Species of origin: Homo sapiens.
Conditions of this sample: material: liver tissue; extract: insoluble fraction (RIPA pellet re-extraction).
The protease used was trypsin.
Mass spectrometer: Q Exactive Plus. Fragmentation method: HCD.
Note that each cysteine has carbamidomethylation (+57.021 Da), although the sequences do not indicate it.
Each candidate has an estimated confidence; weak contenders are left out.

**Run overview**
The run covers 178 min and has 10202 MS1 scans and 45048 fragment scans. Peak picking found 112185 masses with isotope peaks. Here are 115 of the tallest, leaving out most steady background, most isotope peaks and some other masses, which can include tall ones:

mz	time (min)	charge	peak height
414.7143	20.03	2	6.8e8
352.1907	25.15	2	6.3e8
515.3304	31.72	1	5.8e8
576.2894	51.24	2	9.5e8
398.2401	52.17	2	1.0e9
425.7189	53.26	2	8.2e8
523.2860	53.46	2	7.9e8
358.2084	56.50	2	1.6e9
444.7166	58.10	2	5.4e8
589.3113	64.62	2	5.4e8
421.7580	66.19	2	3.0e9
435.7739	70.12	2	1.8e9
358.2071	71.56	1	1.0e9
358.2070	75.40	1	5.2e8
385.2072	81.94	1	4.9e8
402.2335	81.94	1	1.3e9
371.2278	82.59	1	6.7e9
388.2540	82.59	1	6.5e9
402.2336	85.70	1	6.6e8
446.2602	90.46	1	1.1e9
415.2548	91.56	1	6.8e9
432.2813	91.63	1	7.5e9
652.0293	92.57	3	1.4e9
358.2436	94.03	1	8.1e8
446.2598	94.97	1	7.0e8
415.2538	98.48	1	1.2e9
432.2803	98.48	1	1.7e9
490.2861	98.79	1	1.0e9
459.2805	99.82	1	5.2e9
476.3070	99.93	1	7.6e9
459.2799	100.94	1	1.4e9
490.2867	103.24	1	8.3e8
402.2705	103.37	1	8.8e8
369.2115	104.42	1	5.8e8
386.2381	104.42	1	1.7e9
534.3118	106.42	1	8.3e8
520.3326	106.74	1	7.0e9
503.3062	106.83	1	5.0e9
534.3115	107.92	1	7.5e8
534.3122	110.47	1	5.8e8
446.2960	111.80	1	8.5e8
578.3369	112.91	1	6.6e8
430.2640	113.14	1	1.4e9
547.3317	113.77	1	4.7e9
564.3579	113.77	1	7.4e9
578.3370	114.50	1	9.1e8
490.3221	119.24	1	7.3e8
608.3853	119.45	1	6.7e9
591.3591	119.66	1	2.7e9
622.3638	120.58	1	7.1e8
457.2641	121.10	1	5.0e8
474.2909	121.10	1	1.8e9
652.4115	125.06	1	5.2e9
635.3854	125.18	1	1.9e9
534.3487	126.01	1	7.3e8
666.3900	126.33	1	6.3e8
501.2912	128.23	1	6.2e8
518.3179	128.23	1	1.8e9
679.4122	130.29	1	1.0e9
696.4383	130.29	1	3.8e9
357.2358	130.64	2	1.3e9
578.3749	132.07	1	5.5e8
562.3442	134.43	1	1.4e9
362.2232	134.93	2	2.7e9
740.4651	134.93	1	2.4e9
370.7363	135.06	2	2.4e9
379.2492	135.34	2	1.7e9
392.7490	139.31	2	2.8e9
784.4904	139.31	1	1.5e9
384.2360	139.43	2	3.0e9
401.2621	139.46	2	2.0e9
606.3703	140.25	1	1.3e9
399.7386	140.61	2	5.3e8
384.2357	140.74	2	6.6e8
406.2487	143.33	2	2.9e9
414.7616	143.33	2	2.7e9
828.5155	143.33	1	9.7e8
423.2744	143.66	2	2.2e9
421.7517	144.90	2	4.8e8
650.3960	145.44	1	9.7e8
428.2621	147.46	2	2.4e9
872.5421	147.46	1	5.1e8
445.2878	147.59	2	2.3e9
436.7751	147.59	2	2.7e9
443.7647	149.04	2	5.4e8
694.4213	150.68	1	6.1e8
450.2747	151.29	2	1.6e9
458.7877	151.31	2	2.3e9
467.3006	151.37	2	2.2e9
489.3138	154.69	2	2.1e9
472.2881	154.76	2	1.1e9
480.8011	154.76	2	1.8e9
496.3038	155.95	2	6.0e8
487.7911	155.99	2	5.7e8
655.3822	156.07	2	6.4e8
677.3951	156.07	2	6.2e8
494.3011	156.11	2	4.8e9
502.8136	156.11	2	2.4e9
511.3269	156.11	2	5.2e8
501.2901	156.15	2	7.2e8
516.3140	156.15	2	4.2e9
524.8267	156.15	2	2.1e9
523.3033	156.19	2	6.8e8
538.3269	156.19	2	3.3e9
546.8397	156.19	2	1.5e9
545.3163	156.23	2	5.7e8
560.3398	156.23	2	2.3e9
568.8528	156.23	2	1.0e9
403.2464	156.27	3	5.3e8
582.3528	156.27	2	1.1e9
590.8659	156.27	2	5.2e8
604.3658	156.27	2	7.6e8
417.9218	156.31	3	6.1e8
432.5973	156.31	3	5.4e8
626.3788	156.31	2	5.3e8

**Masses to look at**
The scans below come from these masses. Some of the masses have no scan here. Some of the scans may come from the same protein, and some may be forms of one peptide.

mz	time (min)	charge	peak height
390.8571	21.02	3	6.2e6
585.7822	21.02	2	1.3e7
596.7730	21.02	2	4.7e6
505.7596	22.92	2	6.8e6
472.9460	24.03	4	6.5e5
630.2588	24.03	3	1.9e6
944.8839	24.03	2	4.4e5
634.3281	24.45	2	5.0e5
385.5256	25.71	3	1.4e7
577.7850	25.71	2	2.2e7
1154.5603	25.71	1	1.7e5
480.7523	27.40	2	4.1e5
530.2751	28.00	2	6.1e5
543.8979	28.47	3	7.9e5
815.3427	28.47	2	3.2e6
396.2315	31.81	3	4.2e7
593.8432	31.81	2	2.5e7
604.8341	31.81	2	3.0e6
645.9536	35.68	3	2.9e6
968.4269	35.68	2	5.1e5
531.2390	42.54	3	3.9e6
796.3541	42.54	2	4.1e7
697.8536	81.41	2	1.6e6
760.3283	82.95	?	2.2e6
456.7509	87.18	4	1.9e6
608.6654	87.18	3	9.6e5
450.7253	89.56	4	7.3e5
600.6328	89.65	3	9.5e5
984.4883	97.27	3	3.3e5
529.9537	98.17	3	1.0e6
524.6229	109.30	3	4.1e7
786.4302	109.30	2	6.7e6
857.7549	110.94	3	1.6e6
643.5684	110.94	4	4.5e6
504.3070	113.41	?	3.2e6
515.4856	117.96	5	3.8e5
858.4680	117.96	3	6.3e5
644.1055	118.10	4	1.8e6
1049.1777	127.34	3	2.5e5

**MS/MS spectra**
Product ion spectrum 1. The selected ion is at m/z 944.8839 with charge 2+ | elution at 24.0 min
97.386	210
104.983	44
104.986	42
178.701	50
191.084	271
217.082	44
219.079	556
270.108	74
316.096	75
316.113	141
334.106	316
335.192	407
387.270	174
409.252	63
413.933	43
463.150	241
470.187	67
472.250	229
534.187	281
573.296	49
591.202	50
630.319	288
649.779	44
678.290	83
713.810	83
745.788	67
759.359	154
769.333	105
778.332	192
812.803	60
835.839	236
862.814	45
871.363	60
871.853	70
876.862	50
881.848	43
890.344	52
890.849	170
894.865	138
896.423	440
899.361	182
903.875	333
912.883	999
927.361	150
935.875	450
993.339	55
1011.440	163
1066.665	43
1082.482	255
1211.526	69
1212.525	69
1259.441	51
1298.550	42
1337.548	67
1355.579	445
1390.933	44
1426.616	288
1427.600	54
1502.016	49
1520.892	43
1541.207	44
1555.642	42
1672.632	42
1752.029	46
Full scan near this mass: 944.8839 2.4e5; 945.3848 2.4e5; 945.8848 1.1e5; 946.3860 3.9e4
Assigned peaks: 335.192 [y3 +STK], 472.250 [y4 +H], 573.296 [y5 +T], 630.319 [y6 +G], 759.359 [y7 +E], 896.423 [y8 +H], 1011.440 [y9 +D], 1082.482 [y10 +A], 1211.526 [y11 +E], 1298.550 [y12 +S], 649.779 [y12++], 1355.579 [y13 +G], 678.290 [y13++], 1426.616 [y14 +A], 713.810 [y14++], 1555.642 [y15 +E], 778.332 [y15++], 835.839 [y16++ +D], 871.363 [y17++ +A], 219.079 [b2 +M[+15.9949]A], 334.106 [b3 +D], 463.150 [b4 +E], 534.187 [b5 +A], 591.202 [b6 +G], 993.339 [b10], 1259.441 [b12 +HE], 769.333 [y15-H2O++], 270.108 [b3-CH4SO], 316.096 [b3-H2O], 470.187 [b5-CH4SO], 862.814 [b17-H2O++], 191.084 [a2], 912.883 [p-CH4SO++], 935.875 [p-H2O++], 217.082 [int SE], 316.113 [int ADE], 1212.525 [y11 13C]
Likeliest peptide: M[+15.9949]ADEAGSEADHEGTHSTK
Chance of being right: 99%

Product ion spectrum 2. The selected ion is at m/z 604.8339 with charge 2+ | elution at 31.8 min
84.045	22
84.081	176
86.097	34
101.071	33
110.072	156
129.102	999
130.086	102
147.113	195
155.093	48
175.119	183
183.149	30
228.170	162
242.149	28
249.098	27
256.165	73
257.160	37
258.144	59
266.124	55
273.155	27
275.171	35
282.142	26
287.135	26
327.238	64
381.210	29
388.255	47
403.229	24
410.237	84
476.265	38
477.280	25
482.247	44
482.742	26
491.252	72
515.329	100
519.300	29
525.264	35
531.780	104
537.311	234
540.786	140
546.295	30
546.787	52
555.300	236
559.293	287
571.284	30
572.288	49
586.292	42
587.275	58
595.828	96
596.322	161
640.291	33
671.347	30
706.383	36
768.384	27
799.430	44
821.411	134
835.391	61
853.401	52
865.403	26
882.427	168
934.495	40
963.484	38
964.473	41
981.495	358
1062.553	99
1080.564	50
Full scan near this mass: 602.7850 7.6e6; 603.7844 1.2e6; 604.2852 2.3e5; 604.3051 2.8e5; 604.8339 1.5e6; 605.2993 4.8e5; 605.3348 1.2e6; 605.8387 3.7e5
Assigned peaks: 147.113 [y1 +K], 275.171 [y2 +Q], 388.255 [y3 +I], 640.291 [y5 +D[+21.9819]D], 768.384 [y6 +K], 882.427 [y7 +N], 981.495 [y8 +V], 491.252 [y8++], 555.300 [y9++ +K], 228.170 [b2 +VK], 327.238 [b3 +V], 706.383 [b6 +NKD[+21.9819]], 821.411 [b7 +D], 934.495 [b8 +I], 1062.553 [b9 +Q], 531.780 [b9++], 129.102 [y1-H2O], 130.086 [y1-NH3], 257.160 [y2-H2O], 258.144 [y2-NH3], 865.403 [y7-NH3], 963.484 [y8-H2O], 964.473 [y8-NH3], 482.247 [y8-H2O++], 482.742 [y8-NH3++], 546.295 [y9-H2O++], 546.787 [y9-NH3++], 595.828 [p-H2O++], 596.322 [p-NH3++], 242.149 [int IQ], 84.045 [imm Q-NH3], 84.081 [imm K-NH3], 86.097 [imm L/I], 101.071 [imm Q]
Likeliest peptide: VKVNKDDIQK + a sodium ion in place of a proton (+21.982 Da) (site open)
Chance of being right: 90%

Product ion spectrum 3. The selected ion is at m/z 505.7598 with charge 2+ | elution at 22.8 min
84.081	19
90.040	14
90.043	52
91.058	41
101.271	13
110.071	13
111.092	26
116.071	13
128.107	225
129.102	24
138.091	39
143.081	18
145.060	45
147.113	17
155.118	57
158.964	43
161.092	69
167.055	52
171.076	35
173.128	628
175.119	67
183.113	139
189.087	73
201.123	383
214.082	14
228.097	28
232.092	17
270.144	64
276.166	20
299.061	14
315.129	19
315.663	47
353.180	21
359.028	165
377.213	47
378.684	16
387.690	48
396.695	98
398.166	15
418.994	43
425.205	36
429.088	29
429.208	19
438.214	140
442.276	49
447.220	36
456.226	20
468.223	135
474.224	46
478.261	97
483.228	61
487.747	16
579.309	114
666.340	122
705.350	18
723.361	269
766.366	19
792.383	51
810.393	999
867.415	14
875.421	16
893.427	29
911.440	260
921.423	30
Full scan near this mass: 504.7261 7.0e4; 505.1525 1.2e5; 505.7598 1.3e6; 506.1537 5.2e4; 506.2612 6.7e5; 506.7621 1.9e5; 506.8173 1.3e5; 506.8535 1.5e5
Assigned peaks: 175.119 [y1 +R], 276.166 [y2 +T], 377.213 [y3 +T], 478.261 [y4 +T], 579.309 [y5 +T], 666.340 [y6 +S], 723.361 [y7 +G], 810.393 [y8 +S], 911.440 [y9 +T], 456.226 [y9++], 201.123 [b2 +VT], 705.350 [y7-H2O], 353.180 [y7-H2O++], 792.383 [y8-H2O], 396.695 [y8-H2O++], 893.427 [y9-H2O], 447.220 [y9-H2O++], 183.113 [b2-H2O], 270.144 [b3-H2O], 173.128 [a2], 145.060 [int SG], 161.092 [int TS-CO], 171.076 [int TS-H2O], 189.087 [int TS], 214.082 [int SGS-H2O], 232.092 [int SGS]
Likeliest peptide: VTSGSTTTTR
Chance of being right: 99%

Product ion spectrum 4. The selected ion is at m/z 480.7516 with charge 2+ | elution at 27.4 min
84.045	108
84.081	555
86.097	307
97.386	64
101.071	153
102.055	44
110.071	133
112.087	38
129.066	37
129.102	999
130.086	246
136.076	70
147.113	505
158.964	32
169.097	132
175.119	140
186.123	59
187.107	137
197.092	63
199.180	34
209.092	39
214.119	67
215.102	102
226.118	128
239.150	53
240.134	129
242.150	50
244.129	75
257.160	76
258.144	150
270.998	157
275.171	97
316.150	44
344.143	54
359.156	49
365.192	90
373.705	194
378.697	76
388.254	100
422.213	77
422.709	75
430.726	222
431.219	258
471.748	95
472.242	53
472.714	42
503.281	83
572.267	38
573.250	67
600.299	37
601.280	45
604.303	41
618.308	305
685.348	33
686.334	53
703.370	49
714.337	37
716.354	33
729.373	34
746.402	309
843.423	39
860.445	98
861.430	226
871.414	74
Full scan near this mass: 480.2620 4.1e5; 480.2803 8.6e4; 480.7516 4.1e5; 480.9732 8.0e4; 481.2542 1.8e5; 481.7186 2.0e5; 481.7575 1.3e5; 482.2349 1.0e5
Relative to scan 2, the neutral mass is about 248.16 Da lighter. Recurring here: that scan's y1, y2 and y3. Moved by the same mass, divided by the ion's charge: scan 2's b7 to 573.250 (b5 here), b8 to 686.334 (b6 here), y9++ to 431.219 (y7++ here).
Assigned peaks: 147.113 [y1 +K], 275.171 [y2 +Q], 388.254 [y3 +I], 503.281 [y4 +D], 618.308 [y5 +D], 746.402 [y6 +K], 373.705 [y6++], 861.430 [y7 +N[+0.9840]], 431.219 [y7++], 215.102 [b2 +VN[+0.9840]], 573.250 [b5 +KDD], 686.334 [b6 +I], 129.102 [y1-H2O], 130.086 [y1-NH3], 257.160 [y2-H2O], 258.144 [y2-NH3], 600.299 [y5-H2O], 601.280 [y5-NH3], 729.373 [y6-NH3], 365.192 [y6-NH3++], 843.423 [y7-H2O], 422.213 [y7-H2O++], 422.709 [y7-NH3++], 197.092 [b2-H2O], 187.107 [a2], 471.748 [p-H2O++], 472.242 [p-NH3++], 242.150 [int IQ], 244.129 [int N[+0.9840]K], 344.143 [int DDI], 359.156 [int N[+0.9840]KD], 84.045 [imm Q-NH3], 84.081 [imm K-NH3], 86.097 [imm L/I], 101.071 [imm Q]
Likeliest peptide: VN[+0.9840]KDDIQK
Chance of being right: 98%

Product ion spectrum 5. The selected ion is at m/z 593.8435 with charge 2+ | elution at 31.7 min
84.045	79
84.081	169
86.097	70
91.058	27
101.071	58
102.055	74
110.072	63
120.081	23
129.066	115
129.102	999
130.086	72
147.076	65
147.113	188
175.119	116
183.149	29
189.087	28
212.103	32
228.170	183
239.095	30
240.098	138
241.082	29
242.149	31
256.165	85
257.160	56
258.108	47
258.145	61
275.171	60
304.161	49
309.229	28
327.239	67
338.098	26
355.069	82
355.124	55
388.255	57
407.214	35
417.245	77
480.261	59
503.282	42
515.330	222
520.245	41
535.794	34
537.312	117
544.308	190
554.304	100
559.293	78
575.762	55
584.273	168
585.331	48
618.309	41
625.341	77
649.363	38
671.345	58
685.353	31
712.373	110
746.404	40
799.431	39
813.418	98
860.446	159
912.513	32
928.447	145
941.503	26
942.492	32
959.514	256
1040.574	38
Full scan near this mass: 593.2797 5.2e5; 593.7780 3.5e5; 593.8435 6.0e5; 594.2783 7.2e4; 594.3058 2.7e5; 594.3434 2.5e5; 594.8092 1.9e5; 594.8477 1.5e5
Relative to scan 2, this peptide measures about 21.98 Da lighter. Recurring here: scan 2's b2, b3, y1, y2 and y3. Shifted by that mass: scan 2's b7 to 799.431, b8 to 912.513, b9 to 1040.574, y5 to 618.309, y6 to 746.404.
Assigned peaks: 147.113 [y1 +K], 275.171 [y2 +Q], 388.255 [y3 +I], 503.282 [y4 +D], 618.309 [y5 +D], 746.404 [y6 +K], 860.446 [y7 +N], 959.514 [y8 +V], 480.261 [y8++], 544.308 [y9++ +K], 228.170 [b2 +VK], 327.239 [b3 +V], 799.431 [b7], 912.513 [b8 +I], 1040.574 [b9 +Q], 129.102 [y1-H2O], 130.086 [y1-NH3], 257.160 [y2-H2O], 258.145 [y2-NH3], 941.503 [y8-H2O], 942.492 [y8-NH3], 535.794 [y9-NH3++], 309.229 [b3-H2O], 585.331 [p-NH3++], 84.045 [imm Q-NH3], 84.081 [imm K-NH3], 86.097 [imm L/I], 101.071 [imm Q]
Likeliest peptide: VKVNKDDIQK
Chance of being right: 99%

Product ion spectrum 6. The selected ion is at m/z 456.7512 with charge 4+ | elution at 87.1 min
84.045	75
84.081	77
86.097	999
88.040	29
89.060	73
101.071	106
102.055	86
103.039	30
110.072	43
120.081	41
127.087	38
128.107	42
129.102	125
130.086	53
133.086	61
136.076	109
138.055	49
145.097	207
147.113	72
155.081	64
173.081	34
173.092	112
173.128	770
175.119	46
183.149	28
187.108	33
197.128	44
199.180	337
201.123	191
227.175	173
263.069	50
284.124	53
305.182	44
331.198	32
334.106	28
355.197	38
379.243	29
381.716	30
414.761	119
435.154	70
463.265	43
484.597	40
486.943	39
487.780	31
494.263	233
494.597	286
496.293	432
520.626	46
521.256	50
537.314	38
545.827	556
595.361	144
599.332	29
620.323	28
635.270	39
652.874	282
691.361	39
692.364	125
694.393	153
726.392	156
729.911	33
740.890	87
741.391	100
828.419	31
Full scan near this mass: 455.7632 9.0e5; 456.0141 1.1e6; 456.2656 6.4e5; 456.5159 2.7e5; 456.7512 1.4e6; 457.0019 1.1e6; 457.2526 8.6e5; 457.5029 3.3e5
Assigned peaks: 175.119 [y1 +R], 379.243 [y6++], 414.761 [y7++ +A], 496.293 [y8++ +Y], 331.198 [y8+++], 545.827 [y9++ +V], 595.361 [y10++ +V], 652.874 [y11++ +D], 726.392 [y12++ +M[+15.9949]], 484.597 [y12+++], 201.123 [b2 +TV], 635.270 [b6], 487.780 [y8-NH3++], 537.314 [y9-NH3++], 694.393 [y12-CH4SO++], 355.197 [b4-H2O], 173.128 [a2], 145.097 [int TA-CO], 155.081 [int TA-H2O], 173.092 [int TA], 263.069 [int M[+15.9949]D], 334.106 [int AM[+15.9949]D], 435.154 [int TAM[+15.9949]D], 84.045 [imm Q-NH3], 84.081 [imm K-NH3], 86.097 [imm L/I], 88.040 [imm D], 101.071 [imm Q], 136.076 [imm Y]
Likeliest peptide: TVTAM[+15.9949]DVVYALKRQGR
Chance of being right: 99%

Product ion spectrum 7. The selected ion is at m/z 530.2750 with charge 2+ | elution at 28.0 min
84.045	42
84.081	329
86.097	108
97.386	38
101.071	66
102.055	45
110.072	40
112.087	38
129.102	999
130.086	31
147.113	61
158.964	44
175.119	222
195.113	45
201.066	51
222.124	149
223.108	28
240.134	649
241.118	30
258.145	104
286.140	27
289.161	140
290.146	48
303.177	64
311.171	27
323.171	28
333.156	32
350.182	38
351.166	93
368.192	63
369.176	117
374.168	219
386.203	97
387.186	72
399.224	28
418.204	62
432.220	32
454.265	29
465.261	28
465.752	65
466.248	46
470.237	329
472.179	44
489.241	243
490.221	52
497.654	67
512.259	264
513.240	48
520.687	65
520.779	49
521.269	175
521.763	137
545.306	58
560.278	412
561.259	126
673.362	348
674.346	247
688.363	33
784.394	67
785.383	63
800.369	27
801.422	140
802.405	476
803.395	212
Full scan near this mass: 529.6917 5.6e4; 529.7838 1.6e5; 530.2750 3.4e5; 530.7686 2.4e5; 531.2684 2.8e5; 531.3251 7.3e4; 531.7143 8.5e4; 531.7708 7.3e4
Assigned peaks: 175.119 [y1 +R], 289.161 [y2 +N], 418.204 [y3 +E], 489.241 [y4 +A], 560.278 [y5 +A], 673.362 [y6 +L], 802.405 [y7 +Q[+0.9840]], 465.752 [y8++ +K], 258.145 [b2 +EK], 387.186 [b3 +Q[+0.9840]], 784.394 [y7-H2O], 785.383 [y7-NH3], 240.134 [b2-H2O], 241.118 [b2-NH3], 369.176 [b3-H2O], 102.055 [a1], 521.269 [p-H2O++], 521.763 [p-NH3++], 84.045 [imm E-H2O], 84.081 [imm K-NH3], 86.097 [imm L/I], 112.087 [imm R-NH3]
Likeliest peptide: EKQ[+0.9840]LAAENR
Chance of being right: 70%
Alternatives: EKQLAAEN[+0.9840]R - 5%; none of these - 25%

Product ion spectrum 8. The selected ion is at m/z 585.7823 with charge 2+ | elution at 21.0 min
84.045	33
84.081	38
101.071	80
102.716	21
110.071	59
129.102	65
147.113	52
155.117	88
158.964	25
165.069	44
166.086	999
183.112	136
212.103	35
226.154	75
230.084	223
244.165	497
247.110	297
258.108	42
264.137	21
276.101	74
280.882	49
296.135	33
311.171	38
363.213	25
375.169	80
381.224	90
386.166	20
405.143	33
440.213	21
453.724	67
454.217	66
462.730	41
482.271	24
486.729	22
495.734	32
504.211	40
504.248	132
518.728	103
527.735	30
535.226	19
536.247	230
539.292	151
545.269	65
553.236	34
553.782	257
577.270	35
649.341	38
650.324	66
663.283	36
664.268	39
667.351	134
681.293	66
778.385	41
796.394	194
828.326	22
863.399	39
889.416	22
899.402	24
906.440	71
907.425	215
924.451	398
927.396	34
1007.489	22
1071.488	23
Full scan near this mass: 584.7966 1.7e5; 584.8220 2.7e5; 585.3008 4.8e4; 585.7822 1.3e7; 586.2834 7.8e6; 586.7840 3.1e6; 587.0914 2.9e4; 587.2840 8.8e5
Assigned peaks: 147.113 [y1 +K], 244.165 [y2 +P], 381.224 [y3 +H], 482.271 [y4 +T], 539.292 [y5 +G], 667.351 [y6 +Q], 796.394 [y7 +E], 924.451 [y8 +Q], 462.730 [y8++], 1071.488 [y9 +M[+15.9949]], 536.247 [y9++], 247.110 [b2 +VM[+15.9949]], 375.169 [b3 +Q], 504.211 [b4 +E], 927.396 [b8], 129.102 [y1-H2O], 226.154 [y2-H2O], 363.213 [y3-H2O], 649.341 [y6-H2O], 650.324 [y6-NH3], 778.385 [y7-H2O], 906.440 [y8-H2O], 907.425 [y8-NH3], 453.724 [y8-H2O++], 454.217 [y8-NH3++], 1007.489 [y9-CH4SO], 504.248 [y9-CH4SO++], 527.735 [y9-NH3++], 183.112 [b2-CH4SO], 311.171 [b3-CH4SO], 440.213 [b4-CH4SO], 863.399 [b8-CH4SO], 899.402 [a8], 553.782 [p-CH4SO++], 577.270 [p-NH3++], 258.108 [int QE], 276.101 [int M[+15.9949]Q], 296.135 [int GTH], 386.166 [int QEQ], 405.143 [int M[+15.9949]QE], 84.045 [imm E-H2O], 84.081 [imm K-NH3], 101.071 [imm Q], 110.071 [imm H]
Likeliest peptide: VM[+15.9949]QEQGTHPK
Chance of being right: 99%

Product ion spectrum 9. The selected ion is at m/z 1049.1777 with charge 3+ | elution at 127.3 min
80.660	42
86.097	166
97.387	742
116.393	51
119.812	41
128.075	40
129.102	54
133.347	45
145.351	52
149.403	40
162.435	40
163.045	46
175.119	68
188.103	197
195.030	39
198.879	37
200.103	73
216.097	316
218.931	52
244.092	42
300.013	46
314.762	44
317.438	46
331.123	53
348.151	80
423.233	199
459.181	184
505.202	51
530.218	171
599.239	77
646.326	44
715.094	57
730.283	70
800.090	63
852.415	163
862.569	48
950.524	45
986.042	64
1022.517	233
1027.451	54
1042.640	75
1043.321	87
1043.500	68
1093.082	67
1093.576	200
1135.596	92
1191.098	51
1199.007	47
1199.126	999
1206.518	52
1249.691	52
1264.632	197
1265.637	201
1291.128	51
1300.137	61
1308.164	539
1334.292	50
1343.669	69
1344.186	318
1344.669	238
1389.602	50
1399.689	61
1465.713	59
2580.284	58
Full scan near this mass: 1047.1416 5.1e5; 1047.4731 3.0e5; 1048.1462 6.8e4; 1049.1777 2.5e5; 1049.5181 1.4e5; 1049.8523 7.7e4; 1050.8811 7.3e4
Assigned peaks: 175.119 [y1 +R], 423.233 [y3 +FT], 852.415 [y7], 1022.517 [y9 +GI], 1135.596 [y10 +L], 1093.082 [y20++], 1199.126 [y22++ +PD], 1264.632 [y23++ +M], 1308.164 [y24++ +S], 1343.669 [y25++ +A], 216.097 [b2 +NT], 331.123 [b3 +D], 459.181 [b4 +Q], 530.218 [b5 +A], 599.239 [b6-H2O], 730.283 [b7-H2O], 188.103 [a2], 200.103 [int QA], 244.092 [int DQ], 86.097 [imm L/I], 1093.576 [y20++ 13C]
Likeliest peptide: NTDQASMPDNTAAQKVSHLLGINVTDFTR isolated at M+1
Chance of being right: 85%
Alternatives: none of these - 15%

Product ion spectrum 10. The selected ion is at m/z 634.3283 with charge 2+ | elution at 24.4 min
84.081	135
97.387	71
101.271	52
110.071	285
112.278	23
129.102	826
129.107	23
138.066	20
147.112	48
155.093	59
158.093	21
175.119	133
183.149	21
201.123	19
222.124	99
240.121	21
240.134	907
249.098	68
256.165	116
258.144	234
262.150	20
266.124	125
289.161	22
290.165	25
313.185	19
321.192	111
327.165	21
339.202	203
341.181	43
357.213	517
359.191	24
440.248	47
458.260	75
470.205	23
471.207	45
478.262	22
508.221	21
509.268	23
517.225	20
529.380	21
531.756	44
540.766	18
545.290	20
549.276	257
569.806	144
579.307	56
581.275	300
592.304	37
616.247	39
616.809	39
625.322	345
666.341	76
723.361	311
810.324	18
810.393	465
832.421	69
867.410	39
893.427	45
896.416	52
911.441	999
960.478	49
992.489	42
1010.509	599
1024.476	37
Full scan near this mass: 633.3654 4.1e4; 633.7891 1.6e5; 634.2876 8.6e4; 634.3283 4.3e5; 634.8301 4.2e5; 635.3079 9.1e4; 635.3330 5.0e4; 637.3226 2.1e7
Against scan 3, this peptide measures about 257.14 Da heavier. The peaks in common include that scan's y1, y4, y5, y6, y7, y8 and y9. Moved by the same mass: scan 3's b2 to 458.260 (b4 here).
Assigned peaks: 175.119 [y1 +R], 478.262 [y4 +TTT], 579.307 [y5 +T], 666.341 [y6 +S], 723.361 [y7 +G], 810.393 [y8 +S], 911.441 [y9 +T], 1010.509 [y10 +V], 569.806 [y11++ +K], 258.144 [b2 +EK], 357.213 [b3 +V], 458.260 [b4 +T], 545.290 [b5 +S], 992.489 [b10], 158.093 [y1-NH3], 893.427 [y9-H2O], 240.134 [b2-H2O], 339.202 [b3-H2O], 440.248 [b4-H2O], 625.322 [p-H2O++], 201.123 [int VT], 84.081 [imm K-NH3]
Likeliest peptide: EKVTSGSTTTTR
Chance of being right: 99%

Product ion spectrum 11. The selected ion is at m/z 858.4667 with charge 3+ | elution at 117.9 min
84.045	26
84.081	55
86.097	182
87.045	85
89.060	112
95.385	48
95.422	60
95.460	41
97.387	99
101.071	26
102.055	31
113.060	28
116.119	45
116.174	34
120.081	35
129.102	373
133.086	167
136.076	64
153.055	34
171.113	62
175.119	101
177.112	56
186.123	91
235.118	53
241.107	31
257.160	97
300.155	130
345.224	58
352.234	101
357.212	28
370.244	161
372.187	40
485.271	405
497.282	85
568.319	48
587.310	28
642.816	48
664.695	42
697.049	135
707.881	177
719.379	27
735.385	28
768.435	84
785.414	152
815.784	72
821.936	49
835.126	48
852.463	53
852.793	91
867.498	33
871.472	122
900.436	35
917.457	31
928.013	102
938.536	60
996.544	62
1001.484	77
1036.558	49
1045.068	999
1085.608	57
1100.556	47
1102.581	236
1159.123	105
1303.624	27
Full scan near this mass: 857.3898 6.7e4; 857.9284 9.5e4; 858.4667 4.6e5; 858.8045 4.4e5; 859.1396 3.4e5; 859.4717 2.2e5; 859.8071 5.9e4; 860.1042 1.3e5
Assigned peaks: 175.119 [y1 +R], 345.224 [y3 +GI], 587.310 [y10++], 707.881 [y12++ +QL], 821.936 [y14++ +LD], 871.472 [y15++ +V], 928.013 [y16++ +L], 996.544 [y17++ +H], 1045.068 [y18++ +P], 1102.581 [y19++ +D], 1159.123 [y20++ +L], 815.784 [y21+++ +K], 257.160 [b3 +AGK], 370.244 [b4 +L], 485.271 [b5 +D], 719.379 [b7 +PH], 1036.558 [y18-NH3++], 352.234 [b4-H2O], 177.112 [b4-NH3++], 101.071 [a2], 852.463 [p-H2O+++], 852.793 [p-NH3+++], 171.113 [int GI], 186.123 [int GK], 235.118 [int PH], 300.155 [int LEG], 357.212 [int KLD], 84.045 [imm E-H2O], 84.081 [imm K-NH3], 86.097 [imm L/I], 102.055 [imm E]
Likeliest peptide: AGKLDPHLVLDQLRCNGVLEGIR
Chance of being right: 90%

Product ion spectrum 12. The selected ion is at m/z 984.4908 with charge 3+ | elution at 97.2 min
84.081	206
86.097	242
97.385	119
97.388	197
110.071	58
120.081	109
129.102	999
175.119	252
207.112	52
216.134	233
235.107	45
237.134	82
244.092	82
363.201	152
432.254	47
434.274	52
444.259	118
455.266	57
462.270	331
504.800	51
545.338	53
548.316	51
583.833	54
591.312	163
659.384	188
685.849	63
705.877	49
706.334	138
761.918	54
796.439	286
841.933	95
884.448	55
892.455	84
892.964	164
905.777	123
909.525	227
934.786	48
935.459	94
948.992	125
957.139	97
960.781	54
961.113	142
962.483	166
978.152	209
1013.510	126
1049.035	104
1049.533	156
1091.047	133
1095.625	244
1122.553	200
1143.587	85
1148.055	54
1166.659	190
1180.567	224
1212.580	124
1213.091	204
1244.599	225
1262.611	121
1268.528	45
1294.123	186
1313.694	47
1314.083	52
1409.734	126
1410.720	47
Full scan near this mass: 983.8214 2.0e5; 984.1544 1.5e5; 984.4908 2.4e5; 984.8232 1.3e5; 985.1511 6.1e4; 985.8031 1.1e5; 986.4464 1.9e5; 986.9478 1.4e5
Assigned peaks: 175.119 [y1 +R], 432.254 [y3 +KE], 545.338 [y4 +L], 659.384 [y5 +N], 796.439 [y6 +H], 909.525 [y7 +L], 455.266 [y7++], 504.800 [y8++ +V], 1095.625 [y9 +S], 548.316 [y9++], 1166.659 [y10 +A], 583.833 [y10++], 1409.734 [y12 +NE], 761.918 [y13++ +L], 841.933 [y14++ +C], 892.455 [y15++ +T], 948.992 [y16++ +L], 1013.510 [y17++ +E], 1049.035 [y18++ +A], 1122.553 [y19++ +M[+15.9949]], 1244.599 [y21++ +ED], 1294.123 [y22++ +V], 905.777 [y23+++ +K], 235.107 [b2 +FS], 363.201 [b3 +K], 462.270 [b4 +V], 591.312 [b5 +E], 706.334 [b6 +D], 444.259 [b4-H2O], 207.112 [a2], 434.274 [a4], 962.483 [p-CH4SO+++], 216.134 [int SK], 244.092 [int NE], 84.081 [imm K-NH3], 86.097 [imm L/I], 110.071 [imm H], 120.081 [imm F], 892.964 [y15++ 13C], 1049.533 [y18++ 13C]
Likeliest peptide: FSKVEDM[+15.9949]AELTCLNEASVLHNLKER isolated at M+2
Chance of being right: 99%

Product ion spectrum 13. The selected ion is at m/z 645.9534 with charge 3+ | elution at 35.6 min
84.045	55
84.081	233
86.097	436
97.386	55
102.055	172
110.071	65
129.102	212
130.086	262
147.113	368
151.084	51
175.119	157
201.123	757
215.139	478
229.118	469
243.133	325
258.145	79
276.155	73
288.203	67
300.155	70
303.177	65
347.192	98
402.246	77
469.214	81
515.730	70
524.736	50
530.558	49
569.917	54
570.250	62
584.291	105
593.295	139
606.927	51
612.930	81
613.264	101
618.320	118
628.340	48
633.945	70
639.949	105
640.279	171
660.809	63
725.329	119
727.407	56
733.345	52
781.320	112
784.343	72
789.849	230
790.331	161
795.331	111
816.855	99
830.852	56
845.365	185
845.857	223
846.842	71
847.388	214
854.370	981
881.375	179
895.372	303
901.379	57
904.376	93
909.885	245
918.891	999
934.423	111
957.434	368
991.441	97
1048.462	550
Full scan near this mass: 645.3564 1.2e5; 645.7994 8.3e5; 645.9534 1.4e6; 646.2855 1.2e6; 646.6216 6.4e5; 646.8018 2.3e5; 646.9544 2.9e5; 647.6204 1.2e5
Assigned peaks: 147.113 [y1 +K], 276.155 [y2 +E], 347.192 [y3 +A], 660.809 [y10++], 725.329 [y11++ +E], 789.849 [y12++ +E], 854.370 [y13++ +E], 569.917 [y13+++], 918.891 [y14++ +E], 612.930 [y14+++], 229.118 [b2 +VE], 795.331 [b12++], 830.852 [b13++ +A], 895.372 [b14++ +E], 129.102 [y1-H2O], 130.086 [y1-NH3], 258.145 [y2-H2O], 845.365 [y13-H2O++], 845.857 [y13-NH3++], 909.885 [y14-H2O++], 201.123 [a2], 639.949 [p-H2O+++], 640.279 [p-NH3+++], 84.045 [imm E-H2O], 84.081 [imm K-NH3], 86.097 [imm L/I], 102.055 [imm E], 110.071 [imm H], 570.250 [y13+++ 13C], 613.264 [y14+++ 13C]
Likeliest peptide: VEEEEERCQHLQAEK with a sodium ion in place of a proton (+21.982 Da); the site is not settled
Chance of being right: 90%

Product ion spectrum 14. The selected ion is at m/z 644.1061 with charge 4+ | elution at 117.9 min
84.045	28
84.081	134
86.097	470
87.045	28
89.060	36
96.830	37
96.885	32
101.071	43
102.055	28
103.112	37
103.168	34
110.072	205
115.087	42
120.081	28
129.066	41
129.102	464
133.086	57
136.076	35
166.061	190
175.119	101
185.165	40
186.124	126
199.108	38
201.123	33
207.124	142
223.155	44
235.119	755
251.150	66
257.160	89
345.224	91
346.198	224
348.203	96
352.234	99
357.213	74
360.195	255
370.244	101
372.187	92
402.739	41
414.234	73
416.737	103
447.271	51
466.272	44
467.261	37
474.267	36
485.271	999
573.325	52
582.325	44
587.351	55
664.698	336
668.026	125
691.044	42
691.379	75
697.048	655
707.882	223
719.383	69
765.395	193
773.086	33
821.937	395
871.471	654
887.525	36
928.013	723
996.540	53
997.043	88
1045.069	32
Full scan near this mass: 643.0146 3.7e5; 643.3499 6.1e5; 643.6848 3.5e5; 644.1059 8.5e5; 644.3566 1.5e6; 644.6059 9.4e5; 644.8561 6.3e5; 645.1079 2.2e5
The same neutral mass as scan 11, in a different charge state and at about the same time. Recurring here: scan 11's y1, y3, y12++, y14++, y15++, y16++, y17++ and y18++.
Assigned peaks: 175.119 [y1 +R], 345.224 [y3 +GI], 474.267 [y4 +E], 587.351 [y5 +L], 707.882 [y12++], 765.395 [y13++ +D], 821.937 [y14++ +L], 871.471 [y15++ +V], 928.013 [y16++ +L], 996.540 [y17++ +H], 664.698 [y17+++], 1045.069 [y18++ +P], 697.048 [y18+++], 773.086 [y20+++ +LD], 129.066 [b2 +AG], 257.160 [b3 +K], 370.244 [b4 +L], 485.271 [b5 +D], 582.325 [b6 +P], 719.383 [b7 +H], 360.195 [b7++], 416.737 [b8++ +L], 466.272 [b9++ +V], 120.081 [b3-H2O++], 352.234 [b4-H2O], 467.261 [b5-H2O], 101.071 [a2], 186.124 [int GK], 207.124 [int PH-CO], 223.155 [int HL-CO], 235.119 [int PH], 251.150 [int HL], 348.203 [int PHL], 357.213 [int KLD], 414.234 [int GKLD], 447.271 [int PHLV], 84.045 [imm E-H2O], 84.081 [imm K-NH3], 86.097 [imm L/I], 102.055 [imm E], 110.072 [imm H], 997.043 [y17++ 13C]
Likeliest peptide: AGKLDPHLVLDQLRCNGVLEGIR
Chance of being right: 99%

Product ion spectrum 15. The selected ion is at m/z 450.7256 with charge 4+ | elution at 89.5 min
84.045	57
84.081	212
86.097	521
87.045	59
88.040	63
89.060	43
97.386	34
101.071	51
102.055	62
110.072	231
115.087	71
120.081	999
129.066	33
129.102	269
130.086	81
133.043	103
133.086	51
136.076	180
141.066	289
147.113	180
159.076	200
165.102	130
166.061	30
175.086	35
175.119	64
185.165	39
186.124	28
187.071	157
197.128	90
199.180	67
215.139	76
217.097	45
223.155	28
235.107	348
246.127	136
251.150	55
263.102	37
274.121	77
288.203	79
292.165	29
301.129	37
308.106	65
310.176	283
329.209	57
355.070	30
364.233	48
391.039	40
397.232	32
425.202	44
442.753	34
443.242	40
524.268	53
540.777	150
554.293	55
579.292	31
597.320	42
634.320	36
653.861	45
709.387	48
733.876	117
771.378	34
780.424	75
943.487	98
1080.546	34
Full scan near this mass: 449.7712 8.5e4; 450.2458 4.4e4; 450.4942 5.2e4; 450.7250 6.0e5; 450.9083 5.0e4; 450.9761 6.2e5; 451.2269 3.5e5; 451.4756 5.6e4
Assigned peaks: 147.113 [y1 +K], 310.176 [y2 +Y], 425.202 [y3 +D], 524.268 [y4 +V], 709.387 [y6 +GK], 780.424 [y7 +A], 943.487 [y8 +Y], 1080.546 [y9 +H], 540.777 [y9++], 597.320 [y10++ +I], 653.861 [y11++ +I], 733.876 [y12++ +C], 187.071 [b2 +AD], 129.102 [y1-H2O], 130.086 [y1-NH3], 292.165 [y2-H2O], 159.076 [a2], 101.071 [int AG-CO], 129.066 [int AG], 186.124 [int GK], 223.155 [int IH-CO], 235.107 [int YA], 246.127 [int CI-CO], 251.150 [int IH], 263.102 [int DF], 274.121 [int CI], 301.129 [int HY], 308.106 [int FC], 364.233 [int IIH], 84.081 [imm K-NH3], 86.097 [imm L/I], 88.040 [imm D], 110.072 [imm H], 120.081 [imm F], 133.043 [imm C(cam)], 136.076 [imm Y]
Likeliest peptide: ADFCIIHYAGKVDYK
Chance of being right: 99%

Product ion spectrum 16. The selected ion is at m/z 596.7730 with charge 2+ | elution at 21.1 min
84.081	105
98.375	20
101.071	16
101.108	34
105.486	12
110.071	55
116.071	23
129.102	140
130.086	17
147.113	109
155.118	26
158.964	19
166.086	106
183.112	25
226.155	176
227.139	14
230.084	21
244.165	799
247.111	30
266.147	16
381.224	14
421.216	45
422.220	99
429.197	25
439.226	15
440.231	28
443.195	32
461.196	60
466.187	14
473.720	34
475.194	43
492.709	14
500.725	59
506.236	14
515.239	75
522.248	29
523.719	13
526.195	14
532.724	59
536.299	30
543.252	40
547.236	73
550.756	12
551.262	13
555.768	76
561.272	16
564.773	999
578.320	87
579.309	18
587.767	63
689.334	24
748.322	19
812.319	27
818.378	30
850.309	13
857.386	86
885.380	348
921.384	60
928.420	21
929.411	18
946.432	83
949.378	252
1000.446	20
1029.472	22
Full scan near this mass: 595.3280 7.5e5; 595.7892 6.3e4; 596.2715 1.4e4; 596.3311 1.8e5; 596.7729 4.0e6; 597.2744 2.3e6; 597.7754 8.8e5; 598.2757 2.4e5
Relative to scan 8, this peptide measures about 21.98 Da heavier. Recurring here: scan 8's b2, y1, y2 and y3. Shifted by that mass, divided by the ion's charge: scan 8's b4 to 526.195, b8 to 949.378, y7 to 818.378, y8 to 946.432, y8++ to 473.720.
Assigned peaks: 147.113 [y1 +K], 244.165 [y2 +P], 381.224 [y3 +H], 818.378 [y7], 946.432 [y8 +Q], 473.720 [y8++], 547.236 [y9++ +M[+15.9949]], 247.111 [b2 +VM[+15.9949]], 526.195 [b4 +QE[+21.9819]], 812.319 [b7 +QGT], 949.378 [b8 +H], 475.194 [b8++], 523.719 [b9++ +P], 129.102 [y1-H2O], 130.086 [y1-NH3], 226.155 [y2-H2O], 227.139 [y2-NH3], 928.420 [y8-H2O], 929.411 [y8-NH3], 1029.472 [y9-CH4SO], 515.239 [y9-CH4SO++], 183.112 [b2-CH4SO], 748.322 [b7-CH4SO], 885.380 [b8-CH4SO], 466.187 [b8-H2O++], 921.384 [a8], 564.773 [p-CH4SO++], 587.767 [p-H2O++], 84.081 [imm K-NH3], 101.071 [imm Q], 101.108 [imm K], 110.071 [imm H]
Likeliest peptide: VM[+15.9949]QEQGTHPK with a sodium ion in place of a proton (+21.982 Da) (unlocalised)
Chance of being right: 90%

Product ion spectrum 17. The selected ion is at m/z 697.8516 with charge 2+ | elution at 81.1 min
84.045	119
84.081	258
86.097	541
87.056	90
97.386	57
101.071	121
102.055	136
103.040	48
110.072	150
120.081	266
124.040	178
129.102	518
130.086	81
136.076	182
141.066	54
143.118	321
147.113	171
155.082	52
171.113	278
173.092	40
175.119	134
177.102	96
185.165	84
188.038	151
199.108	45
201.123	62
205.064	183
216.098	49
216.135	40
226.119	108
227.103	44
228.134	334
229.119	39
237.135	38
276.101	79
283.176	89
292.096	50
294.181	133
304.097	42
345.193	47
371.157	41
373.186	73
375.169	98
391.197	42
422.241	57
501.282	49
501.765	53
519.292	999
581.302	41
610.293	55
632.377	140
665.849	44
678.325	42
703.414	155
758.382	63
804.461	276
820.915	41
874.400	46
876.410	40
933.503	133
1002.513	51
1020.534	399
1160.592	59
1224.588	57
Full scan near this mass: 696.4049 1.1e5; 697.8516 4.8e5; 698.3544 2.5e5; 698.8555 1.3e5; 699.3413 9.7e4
Assigned peaks: 147.113 [y1 +K], 294.181 [y2 +F], 422.241 [y4 +GA], 519.292 [y5 +P], 632.377 [y6 +L], 703.414 [y7 +A], 804.461 [y8 +T], 933.503 [y9 +E], 1020.534 [y10 +S], 1224.588 [y12 +GM[+15.9949]], 171.113 [b2 +VA], 228.134 [b3 +G], 375.169 [b4 +M[+15.9949]], 876.410 [b9], 129.102 [y1-H2O], 130.086 [y1-NH3], 501.765 [y10-H2O++], 1160.592 [y12-CH4SO], 143.118 [a2], 665.849 [p-CH4SO++], 155.082 [int PG], 173.092 [int TA], 205.064 [int GM[+15.9949]], 226.119 [int PGA], 276.101 [int AGM[+15.9949]], 292.096 [int GM[+15.9949]S], 373.186 [int PGAF], 84.045 [imm E-H2O], 84.081 [imm K-NH3], 86.097 [imm L/I], 102.055 [imm E], 120.081 [imm F]
Likeliest peptide: VAGM[+15.9949]SETALPGAFK
Chance of being right: 99%

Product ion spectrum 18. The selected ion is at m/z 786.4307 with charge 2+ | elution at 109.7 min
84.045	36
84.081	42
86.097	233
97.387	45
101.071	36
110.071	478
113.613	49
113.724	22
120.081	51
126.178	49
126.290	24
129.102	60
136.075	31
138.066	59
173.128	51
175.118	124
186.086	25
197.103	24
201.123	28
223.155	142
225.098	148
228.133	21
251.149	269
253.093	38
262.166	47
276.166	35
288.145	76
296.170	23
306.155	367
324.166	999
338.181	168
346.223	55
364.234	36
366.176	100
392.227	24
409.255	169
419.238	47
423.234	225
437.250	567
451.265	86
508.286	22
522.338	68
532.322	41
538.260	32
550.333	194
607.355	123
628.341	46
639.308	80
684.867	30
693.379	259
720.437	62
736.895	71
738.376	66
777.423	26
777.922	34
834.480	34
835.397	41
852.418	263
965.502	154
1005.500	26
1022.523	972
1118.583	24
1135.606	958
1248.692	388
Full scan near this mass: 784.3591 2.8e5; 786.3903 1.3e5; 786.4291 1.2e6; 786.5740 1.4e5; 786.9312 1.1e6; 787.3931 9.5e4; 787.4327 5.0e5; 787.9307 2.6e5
Assigned peaks: 175.118 [y1 +R], 276.166 [y2 +T], 423.234 [y3 +F], 538.260 [y4 +D], 639.308 [y5 +T], 738.376 [y6 +V], 852.418 [y7 +N], 965.502 [y8 +I], 1022.523 [y9 +G], 1135.606 [y10 +L], 1248.692 [y11 +L], 693.379 [y12++ +H], 736.895 [y13++ +S], 324.166 [b3 +VSH], 437.250 [b4 +L], 550.333 [b5 +L], 607.355 [b6 +G], 720.437 [b7 +I], 834.480 [b8 +N], 835.397 [y7-NH3], 1005.500 [y9-NH3], 1118.583 [y10-NH3], 684.867 [y12-NH3++], 306.155 [b3-H2O], 419.238 [b4-H2O], 532.322 [b5-H2O], 296.170 [a3], 409.255 [a4], 522.338 [a5], 777.423 [p-H2O++], 777.922 [p-NH3++], 173.128 [int VT-CO], 197.103 [int SH-CO], 201.123 [int VT], 223.155 [int HL-CO], 225.098 [int SH], 228.133 [int IN], 251.149 [int HL], 338.181 [int SHL], 364.234 [int HLL], 451.265 [int SHLL], 86.097 [imm L/I], 110.071 [imm H], 120.081 [imm F]
Likeliest peptide: VSHLLGINVTDFTR
Chance of being right: 99%

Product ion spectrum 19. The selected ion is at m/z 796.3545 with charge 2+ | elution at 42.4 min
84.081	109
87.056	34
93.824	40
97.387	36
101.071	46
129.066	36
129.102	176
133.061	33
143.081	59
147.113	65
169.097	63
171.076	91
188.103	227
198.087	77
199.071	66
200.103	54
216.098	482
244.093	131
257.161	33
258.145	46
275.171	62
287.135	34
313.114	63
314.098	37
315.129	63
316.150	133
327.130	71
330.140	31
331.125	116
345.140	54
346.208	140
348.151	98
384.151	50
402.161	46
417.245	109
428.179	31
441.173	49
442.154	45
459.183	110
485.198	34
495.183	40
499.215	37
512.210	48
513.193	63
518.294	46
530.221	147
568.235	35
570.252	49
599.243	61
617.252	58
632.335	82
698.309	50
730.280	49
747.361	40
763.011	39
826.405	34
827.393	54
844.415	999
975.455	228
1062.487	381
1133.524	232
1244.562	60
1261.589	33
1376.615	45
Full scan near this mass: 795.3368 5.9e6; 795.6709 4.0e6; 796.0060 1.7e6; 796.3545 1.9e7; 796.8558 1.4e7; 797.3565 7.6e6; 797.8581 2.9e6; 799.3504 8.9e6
Assigned peaks: 147.113 [y1 +K], 275.171 [y2 +Q], 346.208 [y3 +A], 417.245 [y4 +A], 518.294 [y5 +T], 632.335 [y6 +N], 747.361 [y7 +D], 844.415 [y8 +P], 975.455 [y9 +M], 1062.487 [y10 +S], 1133.524 [y11 +A], 1261.589 [y12 +Q], 1376.615 [y13 +D], 216.098 [b2 +NT], 331.125 [b3 +D], 459.183 [b4 +Q], 530.221 [b5 +A], 617.252 [b6 +S], 129.102 [y1-H2O], 257.161 [y2-H2O], 258.145 [y2-NH3], 826.405 [y8-H2O], 827.393 [y8-NH3], 1244.562 [y12-NH3], 198.087 [b2-H2O], 199.071 [b2-NH3], 313.114 [b3-H2O], 314.098 [b3-NH3], 441.173 [b4-H2O], 442.154 [b4-NH3], 512.210 [b5-H2O], 513.193 [b5-NH3], 599.243 [b6-H2O], 730.280 [b7-H2O], 87.056 [a1], 188.103 [a2], 143.081 [int AA], 200.103 [int QA], 244.093 [int DQ], 287.135 [int QAS], 315.129 [int DQA], 327.130 [int PDN], 345.140 [int TDQ], 402.161 [int DQAS], 428.179 [int PDNT], 499.215 [int PDNTA], 570.252 [int PDNTAA], 84.081 [imm K-NH3], 101.071 [imm Q]
Likeliest peptide: NTDQASMPDNTAAQK
Chance of being right: 99%

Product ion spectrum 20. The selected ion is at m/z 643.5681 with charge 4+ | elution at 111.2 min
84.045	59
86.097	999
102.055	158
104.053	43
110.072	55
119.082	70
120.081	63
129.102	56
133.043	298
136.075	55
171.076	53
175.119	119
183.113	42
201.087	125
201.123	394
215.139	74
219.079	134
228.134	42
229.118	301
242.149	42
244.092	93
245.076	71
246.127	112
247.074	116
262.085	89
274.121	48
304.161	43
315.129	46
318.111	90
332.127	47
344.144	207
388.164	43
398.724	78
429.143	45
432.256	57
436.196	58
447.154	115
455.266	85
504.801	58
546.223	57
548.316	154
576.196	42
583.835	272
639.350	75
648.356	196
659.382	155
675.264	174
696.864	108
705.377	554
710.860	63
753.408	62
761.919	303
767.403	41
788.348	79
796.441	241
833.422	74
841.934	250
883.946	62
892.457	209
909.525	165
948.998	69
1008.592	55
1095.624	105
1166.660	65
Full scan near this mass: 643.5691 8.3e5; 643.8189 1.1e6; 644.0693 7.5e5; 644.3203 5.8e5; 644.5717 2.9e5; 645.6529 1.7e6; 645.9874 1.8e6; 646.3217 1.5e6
Assigned peaks: 175.119 [y1 +R], 304.161 [y2 +E], 432.256 [y3 +K], 659.382 [y5 +NL], 796.441 [y6 +H], 398.724 [y6++], 909.525 [y7 +L], 455.266 [y7++], 1008.592 [y8 +V], 504.801 [y8++], 1095.624 [y9 +S], 548.316 [y9++], 1166.660 [y10 +A], 583.835 [y10++], 648.356 [y11++ +E], 705.377 [y12++ +N], 761.919 [y13++ +L], 841.934 [y14++ +C], 892.457 [y15++ +T], 948.998 [y16++ +L], 229.118 [b2 +VE], 344.144 [b3 +D], 546.223 [b5 +MA], 675.264 [b6 +E], 788.348 [b7 +L], 639.350 [y11-H2O++], 696.864 [y12-NH3++], 753.408 [y13-NH3++], 833.422 [y14-NH3++], 883.946 [y15-NH3++], 201.123 [a2], 201.087 [int AE], 215.139 [int LT], 219.079 [int DM-CO], 228.134 [int LN], 244.092 [int NE], 245.076 [int ED], 246.127 [int CL-CO], 247.074 [int DM], 262.085 [int TC], 274.121 [int CL], 315.129 [int NEA], 318.111 [int DMA], 332.127 [int MAE], 388.164 [int CLN], 447.154 [int EDMA], 84.045 [imm E-H2O], 86.097 [imm L/I], 102.055 [imm E], 104.053 [imm M], 110.072 [imm H], 133.043 [imm C(cam)]
Likeliest peptide: VEDMAELTCLNEASVLHNLKER
Chance of being right: 99%

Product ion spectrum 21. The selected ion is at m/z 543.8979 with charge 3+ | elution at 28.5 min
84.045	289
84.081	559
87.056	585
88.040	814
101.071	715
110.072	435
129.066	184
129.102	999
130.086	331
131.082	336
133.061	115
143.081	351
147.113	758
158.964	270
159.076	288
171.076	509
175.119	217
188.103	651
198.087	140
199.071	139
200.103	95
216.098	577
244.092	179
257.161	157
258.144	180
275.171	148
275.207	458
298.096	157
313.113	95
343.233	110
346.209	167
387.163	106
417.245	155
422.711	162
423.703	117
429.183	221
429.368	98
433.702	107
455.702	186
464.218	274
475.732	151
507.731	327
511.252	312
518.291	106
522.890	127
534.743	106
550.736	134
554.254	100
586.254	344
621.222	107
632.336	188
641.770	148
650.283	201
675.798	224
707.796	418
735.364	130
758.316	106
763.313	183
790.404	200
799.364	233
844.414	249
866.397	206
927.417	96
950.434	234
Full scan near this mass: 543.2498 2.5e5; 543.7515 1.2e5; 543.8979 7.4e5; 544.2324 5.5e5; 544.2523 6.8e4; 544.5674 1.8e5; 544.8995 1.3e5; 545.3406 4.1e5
Against scan 19, this peptide measures about 37.98 Da heavier. The peaks in common include scan 19's b2, y1, y2, y3, y4, y5 and y6.
Assigned peaks: 147.113 [y1 +K], 275.171 [y2 +Q], 346.209 [y3 +A], 417.245 [y4 +A], 518.291 [y5 +T], 632.336 [y6 +N], 866.397 [y8 +PD[+21.9819]], 433.702 [y8++], 550.736 [y10++ +SM[+15.9949]], 586.254 [y11++ +A], 650.283 [y12++ +Q], 707.796 [y13++ +D], 758.316 [y14++ +T], 216.098 [b2 +NT], 129.102 [y1-H2O], 130.086 [y1-NH3], 257.161 [y2-H2O], 258.144 [y2-NH3], 554.254 [y11-CH4SO++], 641.770 [y12-NH3++], 675.798 [y13-CH4SO++], 198.087 [b2-H2O], 199.071 [b2-NH3], 313.113 [b3-H2O], 87.056 [a1], 188.103 [a2], 84.045 [imm Q-NH3], 84.081 [imm K-NH3], 88.040 [imm D], 101.071 [imm Q]
Likeliest peptide: NTDQASM[+15.9949]PDNTAAQK with a sodium ion in place of a proton (+21.982 Da); the site is not settled
Chance of being right: 90%

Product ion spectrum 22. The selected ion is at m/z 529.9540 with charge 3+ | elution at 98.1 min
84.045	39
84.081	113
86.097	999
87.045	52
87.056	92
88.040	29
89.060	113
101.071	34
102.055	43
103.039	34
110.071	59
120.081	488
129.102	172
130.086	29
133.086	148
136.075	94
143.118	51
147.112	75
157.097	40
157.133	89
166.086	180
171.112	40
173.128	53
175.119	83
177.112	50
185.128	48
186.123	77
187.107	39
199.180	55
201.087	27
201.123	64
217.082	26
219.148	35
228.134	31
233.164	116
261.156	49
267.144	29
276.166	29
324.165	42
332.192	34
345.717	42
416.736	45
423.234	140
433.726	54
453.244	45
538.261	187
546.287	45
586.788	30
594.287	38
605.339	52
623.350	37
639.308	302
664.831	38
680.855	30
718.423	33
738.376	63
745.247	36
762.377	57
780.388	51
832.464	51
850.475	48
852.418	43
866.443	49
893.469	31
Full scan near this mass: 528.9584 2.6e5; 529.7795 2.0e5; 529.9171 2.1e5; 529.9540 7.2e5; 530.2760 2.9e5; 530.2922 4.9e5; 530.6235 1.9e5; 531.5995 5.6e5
Relative to scan 18, the neutral mass is about 15.99 Da heavier. Recurring here: scan 18's y1, y2, y3, y4, y5, y6 and y7. Moved by the same mass: that scan's b4 to 453.244, b6 to 623.350, b8 to 850.475.
Assigned peaks: 175.119 [y1 +R], 276.166 [y2 +T], 423.234 [y3 +F], 538.261 [y4 +D], 639.308 [y5 +T], 738.376 [y6 +V], 852.418 [y7 +N], 187.107 [b2 +VS], 453.244 [b4 +H[+15.9949]L], 623.350 [b6 +LG], 850.475 [b8 +IN], 605.339 [b6-H2O], 718.423 [b7-H2O], 832.464 [b8-H2O], 416.736 [b8-H2O++], 143.118 [int LG-CO], 171.112 [int LG], 173.128 [int VT-CO], 201.123 [int VT], 217.082 [int TD], 228.134 [int IN], 267.144 [int H[+15.9949]L], 86.097 [imm L/I], 87.056 [imm N], 88.040 [imm D], 110.071 [imm H], 120.081 [imm F]
Likeliest peptide: VSH[+15.9949]LLGINVTDFTR
Chance of being right: 55%
Alternatives: none of these - 45%

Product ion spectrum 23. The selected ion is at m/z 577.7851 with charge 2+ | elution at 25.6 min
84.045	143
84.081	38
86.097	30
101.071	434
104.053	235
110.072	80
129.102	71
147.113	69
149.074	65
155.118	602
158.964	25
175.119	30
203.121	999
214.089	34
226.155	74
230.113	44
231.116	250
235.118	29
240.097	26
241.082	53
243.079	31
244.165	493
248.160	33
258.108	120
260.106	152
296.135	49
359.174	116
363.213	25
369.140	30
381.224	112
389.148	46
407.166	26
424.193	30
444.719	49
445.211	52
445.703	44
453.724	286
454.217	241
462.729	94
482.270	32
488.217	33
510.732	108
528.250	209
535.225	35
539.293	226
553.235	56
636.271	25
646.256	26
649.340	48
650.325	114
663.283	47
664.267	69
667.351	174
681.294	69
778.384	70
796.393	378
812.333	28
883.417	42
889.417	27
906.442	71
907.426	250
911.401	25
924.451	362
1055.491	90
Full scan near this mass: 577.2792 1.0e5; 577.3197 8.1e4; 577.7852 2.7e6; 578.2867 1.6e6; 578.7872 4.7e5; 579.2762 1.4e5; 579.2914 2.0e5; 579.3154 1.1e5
Against scan 8, the neutral mass is about 15.99 Da lighter. Shared peaks include scan 8's y2, y3, y4, y5, y6, y7, y8 and y8++. Moved by the same mass: scan 8's b2 to 231.116, b3 to 359.174, b4 to 488.217, b8 to 911.401, y9 to 1055.491.
Assigned peaks: 147.113 [y1 +K], 244.165 [y2 +P], 381.224 [y3 +H], 482.270 [y4 +T], 539.293 [y5 +G], 667.351 [y6 +Q], 796.393 [y7 +E], 924.451 [y8 +Q], 462.729 [y8++], 1055.491 [y9 +M], 528.250 [y9++], 231.116 [b2 +VM], 359.174 [b3 +Q], 488.217 [b4 +E], 911.401 [b8], 129.102 [y1-H2O], 226.155 [y2-H2O], 363.213 [y3-H2O], 649.340 [y6-H2O], 650.325 [y6-NH3], 778.384 [y7-H2O], 906.442 [y8-H2O], 907.426 [y8-NH3], 453.724 [y8-H2O++], 454.217 [y8-NH3++], 203.121 [a2], 230.113 [int QE-CO], 235.118 [int HP], 240.097 [int QE-H2O], 258.108 [int QE], 260.106 [int MQ], 296.135 [int GTH], 389.148 [int MQE], 424.193 [int QGTH], 84.045 [imm E-H2O], 84.081 [imm K-NH3], 101.071 [imm Q], 104.053 [imm M], 110.072 [imm H]
Likeliest peptide: VMQEQGTHPK
Chance of being right: 99%

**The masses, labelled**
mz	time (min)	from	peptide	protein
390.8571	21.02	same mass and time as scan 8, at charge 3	VM[+15.9949]QEQGTHPK	MYH9
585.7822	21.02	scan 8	VM[+15.9949]QEQGTHPK	MYH9
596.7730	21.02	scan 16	VM[+15.9949]QEQGTHPK with a sodium ion in place of a proton (+21.982 Da); the site is not settled	MYH9
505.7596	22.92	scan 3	VTSGSTTTTR	FGA
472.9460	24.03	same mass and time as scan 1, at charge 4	M[+15.9949]ADEAGSEADHEGTHSTK	FGA
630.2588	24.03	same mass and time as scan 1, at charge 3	M[+15.9949]ADEAGSEADHEGTHSTK	FGA
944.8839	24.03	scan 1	M[+15.9949]ADEAGSEADHEGTHSTK	FGA
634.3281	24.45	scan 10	EKVTSGSTTTTR	FGA
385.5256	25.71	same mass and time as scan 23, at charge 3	VMQEQGTHPK	MYH9
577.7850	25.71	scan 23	VMQEQGTHPK	MYH9
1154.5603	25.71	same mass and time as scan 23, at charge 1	VMQEQGTHPK	MYH9
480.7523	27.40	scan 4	VN[+0.9840]KDDIQK	MYH9 (or a close relative)
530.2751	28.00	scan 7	EKQ[+0.9840]LAAENR (uncertain)	MYH9, if the peptide is right
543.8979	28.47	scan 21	NTDQASM[+15.9949]PDNTAAQK plus a sodium ion in place of a proton (+21.982 Da), site not determined	MYH9 (or a close relative)
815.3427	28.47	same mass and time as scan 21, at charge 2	NTDQASM[+15.9949]PDNTAAQK plus a sodium ion in place of a proton (+21.982 Da), site not determined	MYH9 (or a close relative)
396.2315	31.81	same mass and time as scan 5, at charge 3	VKVNKDDIQK	MYH9
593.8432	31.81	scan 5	VKVNKDDIQK	MYH9
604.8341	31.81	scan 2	VKVNKDDIQK and a sodium ion in place of a proton (+21.982 Da), position not fixed by the fragments	MYH9
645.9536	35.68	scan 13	VEEEEERCQHLQAEK, carrying a sodium ion in place of a proton (+21.982 Da) at an undetermined site	MYH9
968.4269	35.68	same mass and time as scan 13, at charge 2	VEEEEERCQHLQAEK, carrying a sodium ion in place of a proton (+21.982 Da) at an undetermined site	MYH9
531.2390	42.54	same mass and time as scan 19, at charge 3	NTDQASMPDNTAAQK	MYH9 (or a close relative)
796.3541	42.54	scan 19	NTDQASMPDNTAAQK	MYH9 (or a close relative)
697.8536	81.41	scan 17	VAGM[+15.9949]SETALPGAFK	MYH9
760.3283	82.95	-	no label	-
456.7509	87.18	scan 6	TVTAM[+15.9949]DVVYALKRQGR	H4C1
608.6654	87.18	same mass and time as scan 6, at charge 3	TVTAM[+15.9949]DVVYALKRQGR	H4C1
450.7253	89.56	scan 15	ADFCIIHYAGKVDYK	MYH9 (or a close relative)
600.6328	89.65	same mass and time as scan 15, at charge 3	ADFCIIHYAGKVDYK	MYH9 (or a close relative)
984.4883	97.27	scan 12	FSKVEDM[+15.9949]AELTCLNEASVLHNLKER isolated at M+2	MYH9
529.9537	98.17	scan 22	VSH[+15.9949]LLGINVTDFTR (uncertain)	MYH9, if the peptide is right
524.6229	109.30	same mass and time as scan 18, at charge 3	VSHLLGINVTDFTR	MYH9
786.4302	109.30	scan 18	VSHLLGINVTDFTR	MYH9
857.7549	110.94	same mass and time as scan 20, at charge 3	VEDMAELTCLNEASVLHNLKER	MYH9
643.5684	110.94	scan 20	VEDMAELTCLNEASVLHNLKER	MYH9
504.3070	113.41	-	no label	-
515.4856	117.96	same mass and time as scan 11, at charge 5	AGKLDPHLVLDQLRCNGVLEGIR	MYH9 (or a close relative)
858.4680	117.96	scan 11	AGKLDPHLVLDQLRCNGVLEGIR	MYH9 (or a close relative)
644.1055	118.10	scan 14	AGKLDPHLVLDQLRCNGVLEGIR	MYH9 (or a close relative)
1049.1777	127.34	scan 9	NTDQASMPDNTAAQKVSHLLGINVTDFTR isolated at M+1	MYH9

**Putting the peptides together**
- Scans 1, 3 and 10: 3 peptides of Fibrinogen alpha chain (FGA, P02671). These scans cover residues 447-458 and 603-620 of its 866 residues.
- Scans 2, 4, 5, 8, 9, 11, 12, 13, 14, 15, 16, 17, 18, 19, 20, 21 and 23: 12 peptides of Myosin-9 (MYH9, P35579). These scans cover residues 65-74, 80-104, 359-387, 546-555, 566-580, 624-637, 680-702 and 924-938 of its 1960 residues. 4 of the peptides could also come from a close relative. Scans 7 and 22 may belong here too.